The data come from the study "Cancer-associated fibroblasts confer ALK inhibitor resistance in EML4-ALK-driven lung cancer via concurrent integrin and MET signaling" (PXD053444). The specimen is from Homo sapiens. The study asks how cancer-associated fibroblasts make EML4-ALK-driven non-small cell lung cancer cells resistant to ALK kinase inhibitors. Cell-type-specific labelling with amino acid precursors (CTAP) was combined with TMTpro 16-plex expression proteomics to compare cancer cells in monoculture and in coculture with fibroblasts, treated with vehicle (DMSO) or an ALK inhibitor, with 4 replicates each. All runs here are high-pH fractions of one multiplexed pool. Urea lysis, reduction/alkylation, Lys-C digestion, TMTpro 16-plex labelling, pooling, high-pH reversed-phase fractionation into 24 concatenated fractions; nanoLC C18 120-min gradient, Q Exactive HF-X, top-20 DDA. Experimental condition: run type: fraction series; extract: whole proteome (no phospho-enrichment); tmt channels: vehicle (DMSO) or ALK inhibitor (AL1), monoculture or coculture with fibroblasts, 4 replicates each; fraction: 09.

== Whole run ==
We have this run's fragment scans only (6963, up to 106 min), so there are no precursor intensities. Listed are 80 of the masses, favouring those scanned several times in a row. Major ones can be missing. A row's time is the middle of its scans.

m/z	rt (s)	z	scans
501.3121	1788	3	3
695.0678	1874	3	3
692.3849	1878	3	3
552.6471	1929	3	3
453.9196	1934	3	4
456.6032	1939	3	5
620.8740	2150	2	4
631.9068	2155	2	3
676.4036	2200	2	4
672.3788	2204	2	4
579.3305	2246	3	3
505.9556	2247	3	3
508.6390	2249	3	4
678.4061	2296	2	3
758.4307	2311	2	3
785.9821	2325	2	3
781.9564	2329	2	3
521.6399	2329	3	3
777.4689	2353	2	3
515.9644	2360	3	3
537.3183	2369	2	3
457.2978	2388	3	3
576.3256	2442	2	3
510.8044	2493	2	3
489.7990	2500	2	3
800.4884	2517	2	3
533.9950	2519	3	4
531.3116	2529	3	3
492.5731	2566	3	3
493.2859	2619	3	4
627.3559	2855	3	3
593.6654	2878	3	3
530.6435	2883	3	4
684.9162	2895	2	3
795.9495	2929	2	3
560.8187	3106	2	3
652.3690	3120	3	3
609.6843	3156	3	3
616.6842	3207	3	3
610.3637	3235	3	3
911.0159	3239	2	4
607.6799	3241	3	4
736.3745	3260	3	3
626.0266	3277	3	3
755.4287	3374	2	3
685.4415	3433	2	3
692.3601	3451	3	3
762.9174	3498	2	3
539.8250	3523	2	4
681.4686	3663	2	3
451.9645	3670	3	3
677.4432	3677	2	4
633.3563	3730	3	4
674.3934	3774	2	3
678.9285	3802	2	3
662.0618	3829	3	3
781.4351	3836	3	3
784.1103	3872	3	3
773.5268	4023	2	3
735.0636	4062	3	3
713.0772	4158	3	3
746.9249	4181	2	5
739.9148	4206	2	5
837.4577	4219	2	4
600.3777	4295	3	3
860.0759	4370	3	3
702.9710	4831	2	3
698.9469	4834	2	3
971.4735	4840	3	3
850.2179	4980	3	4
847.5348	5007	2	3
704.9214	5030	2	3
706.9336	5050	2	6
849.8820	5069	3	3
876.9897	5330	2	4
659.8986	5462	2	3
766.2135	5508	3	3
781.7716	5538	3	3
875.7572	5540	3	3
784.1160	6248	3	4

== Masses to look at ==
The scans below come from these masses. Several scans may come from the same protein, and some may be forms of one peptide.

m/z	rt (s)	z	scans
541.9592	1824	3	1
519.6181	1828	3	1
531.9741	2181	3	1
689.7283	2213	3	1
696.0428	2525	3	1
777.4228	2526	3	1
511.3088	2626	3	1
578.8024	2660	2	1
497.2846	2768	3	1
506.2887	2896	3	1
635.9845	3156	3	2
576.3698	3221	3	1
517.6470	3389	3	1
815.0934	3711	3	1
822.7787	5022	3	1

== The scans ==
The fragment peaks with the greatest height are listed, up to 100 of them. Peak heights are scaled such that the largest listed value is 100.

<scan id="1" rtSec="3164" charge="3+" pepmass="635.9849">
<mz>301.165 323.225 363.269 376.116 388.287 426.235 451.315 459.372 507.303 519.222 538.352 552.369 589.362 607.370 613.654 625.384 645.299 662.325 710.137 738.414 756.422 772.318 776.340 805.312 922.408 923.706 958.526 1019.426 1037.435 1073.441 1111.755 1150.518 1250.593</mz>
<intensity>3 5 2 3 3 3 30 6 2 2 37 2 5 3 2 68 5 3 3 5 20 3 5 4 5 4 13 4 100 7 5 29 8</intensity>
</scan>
Peak assignments: [(538.352, "y(2)"), (625.384, "y(3)"), (756.422, "y(4)"), (662.325, "b(5)"), (922.408, "b(7)"), (1037.435, "b(8)"), (519.222, "b(8)^2"), (1150.518, "b(9)"), (607.370, "y(3)-H2O"), (738.414, "y(4)-H2O"), (645.299, "b(5)-NH3"), (776.340, "b(6)-NH3"), (1019.426, "b(8)-H2O"), (376.116, "internal MED")]
Sequences that fit: {"QFRTEMEDLMSSK[TMTpro]": "99%"}
From: Myosin-9 (MYH9, P35579)

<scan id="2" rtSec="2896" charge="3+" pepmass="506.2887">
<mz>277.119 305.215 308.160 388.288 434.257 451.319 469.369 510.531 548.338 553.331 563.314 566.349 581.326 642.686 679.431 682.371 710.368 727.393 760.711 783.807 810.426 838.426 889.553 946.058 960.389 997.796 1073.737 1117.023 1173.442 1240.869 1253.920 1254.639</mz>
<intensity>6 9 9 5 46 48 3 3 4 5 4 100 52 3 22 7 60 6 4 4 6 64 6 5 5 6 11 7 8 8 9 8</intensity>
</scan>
Peak assignments: [(451.319, "y(1)"), (566.349, "y(2)"), (679.431, "y(3)"), (434.257, "b(1)"), (581.326, "b(2)"), (710.368, "b(3)"), (838.426, "b(4)"), (548.338, "y(2)-H2O"), (563.314, "b(2)-H2O"), (553.331, "a(2)"), (682.371, "a(3)"), (810.426, "a(4)"), (277.119, "internal FE"), (305.215, "whole tag")]
Sequences that fit: {"[TMTpro]-EFEQIDK[TMTpro]": "99%"}
From: Tyrosine-protein phosphatase non-receptor type 1 (PTPN1, P18031)

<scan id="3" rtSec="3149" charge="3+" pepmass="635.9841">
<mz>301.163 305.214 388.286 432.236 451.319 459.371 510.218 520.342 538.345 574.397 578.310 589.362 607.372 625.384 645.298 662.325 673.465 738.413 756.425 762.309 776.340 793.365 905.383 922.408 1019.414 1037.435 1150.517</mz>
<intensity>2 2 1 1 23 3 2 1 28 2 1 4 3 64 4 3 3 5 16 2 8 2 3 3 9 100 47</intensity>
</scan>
Same precursor as scan 1 and at about the same time. The peaks in common include scan 1's b(5), b(7), b(8), b(9), y(3) and y(4).
Peak assignments: [(451.319, "y(1)"), (625.384, "y(3)"), (756.425, "y(4)"), (432.236, "b(3)"), (662.325, "b(5)"), (793.365, "b(6)"), (922.408, "b(7)"), (1037.435, "b(8)"), (1150.517, "b(9)"), (520.342, "y(2)-H2O"), (607.372, "y(3)-H2O"), (738.413, "y(4)-H2O"), (645.298, "b(5)-NH3"), (776.340, "b(6)-NH3"), (905.383, "b(7)-NH3"), (1019.414, "b(8)-H2O"), (510.218, "b(8)-H2O^2"), (305.214, "whole tag")]
Sequences that fit: {"QFRTEMEDLMSSK[TMTpro]": "99%"}
From: Myosin-9 (MYH9, P35579)

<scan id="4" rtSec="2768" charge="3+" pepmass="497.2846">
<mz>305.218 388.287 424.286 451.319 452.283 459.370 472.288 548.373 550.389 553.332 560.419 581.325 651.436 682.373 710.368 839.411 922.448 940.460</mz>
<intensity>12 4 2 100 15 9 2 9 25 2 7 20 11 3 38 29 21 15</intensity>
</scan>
Peak assignments: [(451.319, "y(1)"), (550.389, "y(2)"), (651.436, "y(3)"), (452.283, "b(1)"), (581.325, "b(2)"), (710.368, "b(3)"), (839.411, "b(4)"), (940.460, "b(5)"), (922.448, "b(5)-H2O"), (424.286, "a(1)"), (553.332, "a(2)"), (682.373, "a(3)")]
Sequences that fit: {"[TMTpro]-FEEETVK[TMTpro]": "99%"}
From: Eukaryotic translation initiation factor 5B (EIF5B, O60841)

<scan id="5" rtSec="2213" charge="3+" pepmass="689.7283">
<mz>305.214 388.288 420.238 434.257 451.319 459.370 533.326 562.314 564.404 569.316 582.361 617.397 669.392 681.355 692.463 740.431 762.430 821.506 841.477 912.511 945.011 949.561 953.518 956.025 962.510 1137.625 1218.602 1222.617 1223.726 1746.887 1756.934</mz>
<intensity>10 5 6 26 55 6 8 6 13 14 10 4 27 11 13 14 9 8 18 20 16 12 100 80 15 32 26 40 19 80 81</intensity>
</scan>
Peak assignments: [(451.319, "y(1)"), (564.404, "y(2)"), (692.463, "y(3)"), (821.506, "y(4)"), (949.561, "y(5)"), (434.257, "b(1)"), (562.314, "b(2)"), (762.430, "b(4)"), (962.510, "b(6)"), (305.214, "whole tag")]
Sequences that fit: {"[TMTpro]-EQLSAERQEQIK[TMTpro]": "99%"}
From: Structural maintenance of chromosomes protein 3 (SMC3, Q9UQE7)

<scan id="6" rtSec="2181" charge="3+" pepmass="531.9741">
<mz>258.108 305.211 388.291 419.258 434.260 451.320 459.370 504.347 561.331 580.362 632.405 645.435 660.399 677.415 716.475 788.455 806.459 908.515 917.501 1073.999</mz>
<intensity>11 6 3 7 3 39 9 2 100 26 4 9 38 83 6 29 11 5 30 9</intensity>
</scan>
Peak assignments: [(451.320, "y(1)"), (580.362, "y(2)"), (677.415, "y(3)"), (806.459, "y(4)"), (561.331, "b(3)"), (660.399, "b(4)"), (788.455, "b(5)"), (917.501, "b(6)"), (632.405, "a(4)"), (258.108, "internal QE")]
Sequences that fit: {"[TMTpro]-AANVQEPEK[TMTpro]": "99%"}
From: Ribosomal RNA processing protein 1 homolog A (RRP1, P56182)

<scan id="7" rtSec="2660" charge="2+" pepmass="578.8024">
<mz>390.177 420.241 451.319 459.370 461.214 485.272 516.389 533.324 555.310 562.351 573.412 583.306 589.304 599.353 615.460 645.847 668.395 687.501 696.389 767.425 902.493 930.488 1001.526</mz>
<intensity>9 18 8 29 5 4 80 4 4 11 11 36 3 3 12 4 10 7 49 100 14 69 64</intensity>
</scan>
Peak assignments: [(390.177, "y(3)"), (461.214, "y(4)"), (420.241, "b(1)"), (583.306, "b(2)"), (696.389, "b(3)"), (767.425, "b(4)"), (930.488, "b(5)"), (1001.526, "b(6)"), (555.310, "a(2)"), (668.395, "a(3)"), (902.493, "a(5)")]
Sequences that fit: {"[TMTpro]-DYIAYAH": "99%"}
From: DNA replication licensing factor MCM4 (MCM4, P33991)

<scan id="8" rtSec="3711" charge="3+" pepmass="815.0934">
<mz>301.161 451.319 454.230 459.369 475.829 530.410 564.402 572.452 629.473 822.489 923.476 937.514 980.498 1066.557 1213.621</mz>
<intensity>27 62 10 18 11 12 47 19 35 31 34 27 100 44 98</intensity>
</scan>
Peak assignments: [(451.319, "y(1)"), (564.402, "y(2)"), (822.489, "y(4)"), (937.514, "y(5)"), (1066.557, "y(6)"), (1213.621, "y(7)"), (923.476, "b(6)"), (980.498, "b(7)")]
Sequences that fit: {"[TMTpro]-FIEGGDGHLFEDEEIK[TMTpro]": "99%"}
From: Periostin (POSTN, Q15063)

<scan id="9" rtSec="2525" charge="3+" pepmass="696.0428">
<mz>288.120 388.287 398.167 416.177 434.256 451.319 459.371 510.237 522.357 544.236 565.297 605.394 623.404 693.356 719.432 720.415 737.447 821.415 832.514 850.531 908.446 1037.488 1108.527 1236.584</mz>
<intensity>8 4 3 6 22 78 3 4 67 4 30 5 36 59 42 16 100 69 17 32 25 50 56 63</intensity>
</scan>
Peak assignments: [(451.319, "y(1)"), (522.357, "y(2)"), (623.404, "y(3)"), (737.447, "y(4)"), (850.531, "y(5)"), (434.256, "b(1)"), (565.297, "b(2)"), (693.356, "b(3)"), (821.415, "b(4)"), (908.446, "b(5)"), (1037.488, "b(6)"), (1108.527, "b(7)"), (1236.584, "b(8)"), (605.394, "y(3)-H2O"), (719.432, "y(4)-H2O"), (720.415, "y(4)-NH3"), (832.514, "y(5)-H2O"), (288.120, "internal SEA"), (416.177, "internal QSEA")]
Sequences that fit: {"[TMTpro]-EMQQSEAQINTAK[TMTpro]": "99%"}
From: Probable ATP-dependent RNA helicase DDX27 (DDX27, Q96GQ7)

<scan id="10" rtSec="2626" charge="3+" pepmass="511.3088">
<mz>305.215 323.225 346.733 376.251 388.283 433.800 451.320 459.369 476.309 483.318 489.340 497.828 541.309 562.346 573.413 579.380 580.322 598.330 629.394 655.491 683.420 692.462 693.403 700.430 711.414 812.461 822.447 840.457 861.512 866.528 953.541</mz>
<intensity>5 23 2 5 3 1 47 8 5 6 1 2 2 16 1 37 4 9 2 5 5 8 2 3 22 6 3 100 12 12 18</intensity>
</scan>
Peak assignments: [(451.320, "y(1)"), (579.380, "y(2)"), (692.462, "y(3)"), (346.733, "y(3)^2"), (541.309, "b(5)"), (598.330, "b(6)"), (711.414, "b(7)"), (840.457, "b(8)"), (953.541, "b(9)"), (562.346, "y(2)-NH3"), (580.322, "b(6)-H2O"), (693.403, "b(7)-H2O"), (822.447, "b(8)-H2O"), (683.420, "a(7)"), (812.461, "a(8)"), (305.215, "whole tag")]
Sequences that fit: {"ELRAAGIEIQK[TMTpro]": "99%"}
From: Cell division cycle 5-like protein (CDC5L, Q99459)

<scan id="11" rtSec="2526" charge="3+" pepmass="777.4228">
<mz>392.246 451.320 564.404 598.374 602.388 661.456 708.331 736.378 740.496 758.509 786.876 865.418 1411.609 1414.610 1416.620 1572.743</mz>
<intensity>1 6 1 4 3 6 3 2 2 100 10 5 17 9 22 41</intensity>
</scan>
Peak assignments: [(451.320, "y(1)"), (564.404, "y(2)"), (661.456, "y(3)"), (758.509, "y(4)"), (392.246, "b(1)"), (736.378, "b(4)"), (865.418, "b(5)"), (1572.743, "b(11)"), (786.876, "b(11)^2"), (740.496, "y(4)-H2O")]
Sequences that fit: {"[TMTpro]-SSQEEVRSYSDPPLK[TMTpro]": "99%"}
From: Heterogeneous nuclear ribonucleoprotein F (HNRNPF, P52597)

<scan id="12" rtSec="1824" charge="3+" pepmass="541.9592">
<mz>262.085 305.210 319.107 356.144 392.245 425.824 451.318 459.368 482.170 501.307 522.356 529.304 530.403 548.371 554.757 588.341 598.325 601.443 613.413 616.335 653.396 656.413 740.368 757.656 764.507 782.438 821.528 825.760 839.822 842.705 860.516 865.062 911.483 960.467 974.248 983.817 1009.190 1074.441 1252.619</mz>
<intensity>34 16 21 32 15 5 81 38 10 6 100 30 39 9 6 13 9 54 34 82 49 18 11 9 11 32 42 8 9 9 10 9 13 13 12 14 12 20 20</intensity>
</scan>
Peak assignments: [(451.318, "y(1)"), (522.356, "y(2)"), (653.396, "y(3)"), (782.438, "y(4)"), (911.483, "y(5)"), (392.245, "b(1)"), (529.304, "b(2)"), (616.335, "b(3)"), (598.325, "b(3)-H2O"), (501.307, "a(2)"), (588.341, "a(3)"), (356.144, "internal PEE")]
Sequences that fit: {"[TMTpro]-SHSPEEMAK[TMTpro]": "99%"}
From: Protein ABHD13 (ABHD13, Q7L211)

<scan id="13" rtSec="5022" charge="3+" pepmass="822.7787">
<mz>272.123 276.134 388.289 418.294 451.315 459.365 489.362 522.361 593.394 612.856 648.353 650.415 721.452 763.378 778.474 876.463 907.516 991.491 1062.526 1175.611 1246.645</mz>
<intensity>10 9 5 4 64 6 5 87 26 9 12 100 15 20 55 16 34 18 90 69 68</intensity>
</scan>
Peak assignments: [(451.315, "y(1)"), (522.361, "y(2)"), (593.394, "y(3)"), (650.415, "y(4)"), (721.452, "y(5)"), (778.474, "y(6)"), (907.516, "y(7)"), (648.353, "b(3)"), (763.378, "b(4)"), (876.463, "b(5)"), (991.491, "b(6)"), (1062.526, "b(7)"), (1175.611, "b(8)"), (1246.645, "b(9)"), (272.123, "internal AAE")]
Sequences that fit: {"[TMTpro]-DDIDLDALAAEIEGAGAAK[TMTpro]": "99%"}
From: Eukaryotic translation initiation factor 5B (EIF5B, O60841)

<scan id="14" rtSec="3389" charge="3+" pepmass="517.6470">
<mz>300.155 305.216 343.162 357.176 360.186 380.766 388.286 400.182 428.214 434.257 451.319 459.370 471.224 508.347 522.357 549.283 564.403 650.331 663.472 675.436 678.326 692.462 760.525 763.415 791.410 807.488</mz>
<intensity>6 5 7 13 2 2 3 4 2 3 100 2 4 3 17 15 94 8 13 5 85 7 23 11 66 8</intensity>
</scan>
Peak assignments: [(451.319, "y(1)"), (564.403, "y(2)"), (663.472, "y(3)"), (760.525, "y(4)"), (380.766, "y(4)^2"), (434.257, "b(1)"), (549.283, "b(2)"), (678.326, "b(3)"), (791.410, "b(4)"), (650.331, "a(3)"), (763.415, "a(4)"), (305.216, "whole tag")]
Sequences that fit: {"[TMTpro]-EDEIPVLK[TMTpro]": "99%"}
From: Eukaryotic translation initiation factor 5B (EIF5B, O60841)

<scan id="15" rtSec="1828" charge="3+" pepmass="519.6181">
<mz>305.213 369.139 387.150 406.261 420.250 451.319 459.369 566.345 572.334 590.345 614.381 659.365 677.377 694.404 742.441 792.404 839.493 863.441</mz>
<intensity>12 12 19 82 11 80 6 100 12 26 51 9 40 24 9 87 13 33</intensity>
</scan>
Peak assignments: [(451.319, "y(1)"), (566.345, "y(2)"), (694.404, "y(3)"), (406.261, "b(1)"), (590.345, "b(3)"), (677.377, "b(4)"), (792.404, "b(5)"), (863.441, "b(6)"), (572.334, "b(3)-H2O"), (659.365, "b(4)-H2O"), (387.150, "internal PSSD"), (305.213, "whole tag")]
Sequences that fit: {"[TMTpro]-TPSSDAQDK[TMTpro]": "99%"}
From: Translin-associated protein X (TSNAX, Q99598)

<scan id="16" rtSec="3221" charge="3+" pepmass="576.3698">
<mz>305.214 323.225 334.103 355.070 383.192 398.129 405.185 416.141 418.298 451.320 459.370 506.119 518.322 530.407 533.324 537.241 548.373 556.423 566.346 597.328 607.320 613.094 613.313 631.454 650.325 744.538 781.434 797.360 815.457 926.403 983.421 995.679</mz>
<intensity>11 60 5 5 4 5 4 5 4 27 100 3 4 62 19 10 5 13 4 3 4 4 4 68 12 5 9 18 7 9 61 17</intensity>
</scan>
Peak assignments: none made
Sequences that fit: no reliable match

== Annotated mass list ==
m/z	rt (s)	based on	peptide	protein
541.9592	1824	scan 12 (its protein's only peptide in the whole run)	[TMTpro]-SHSPEEMAK[TMTpro]	ABHD13 (rests on one peptide)
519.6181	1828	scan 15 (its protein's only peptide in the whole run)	[TMTpro]-TPSSDAQDK[TMTpro]	TSNAX (rests on one peptide)
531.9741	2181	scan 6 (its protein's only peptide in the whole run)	[TMTpro]-AANVQEPEK[TMTpro]	RRP1 (rests on one peptide)
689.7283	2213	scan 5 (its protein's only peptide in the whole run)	[TMTpro]-EQLSAERQEQIK[TMTpro]	SMC3 (rests on one peptide)
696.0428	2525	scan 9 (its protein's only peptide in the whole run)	[TMTpro]-EMQQSEAQINTAK[TMTpro]	DDX27 (rests on one peptide)
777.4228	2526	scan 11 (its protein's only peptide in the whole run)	[TMTpro]-SSQEEVRSYSDPPLK[TMTpro]	HNRNPF (rests on one peptide)
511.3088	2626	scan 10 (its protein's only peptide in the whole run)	ELRAAGIEIQK[TMTpro]	CDC5L (rests on one peptide)
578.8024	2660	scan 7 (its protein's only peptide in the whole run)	[TMTpro]-DYIAYAH	MCM4 (rests on one peptide)
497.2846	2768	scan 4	[TMTpro]-FEEETVK[TMTpro]	EIF5B
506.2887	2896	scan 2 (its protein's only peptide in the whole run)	[TMTpro]-EFEQIDK[TMTpro]	PTPN1 (rests on one peptide)
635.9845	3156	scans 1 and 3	QFRTEMEDLMSSK[TMTpro]	MYH9
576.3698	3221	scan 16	unlabelled	-
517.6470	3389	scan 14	[TMTpro]-EDEIPVLK[TMTpro]	EIF5B
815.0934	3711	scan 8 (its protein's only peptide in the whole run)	[TMTpro]-FIEGGDGHLFEDEEIK[TMTpro]	POSTN (rests on one peptide)
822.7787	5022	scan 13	[TMTpro]-DDIDLDALAAEIEGAGAAK[TMTpro]	EIF5B

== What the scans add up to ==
- Scans 4, 13 and 14: 3 peptides of Eukaryotic translation initiation factor 5B (EIF5B, O60841). These scans cover residues 15-33, 276-282 and 953-960 of its 1220 residues.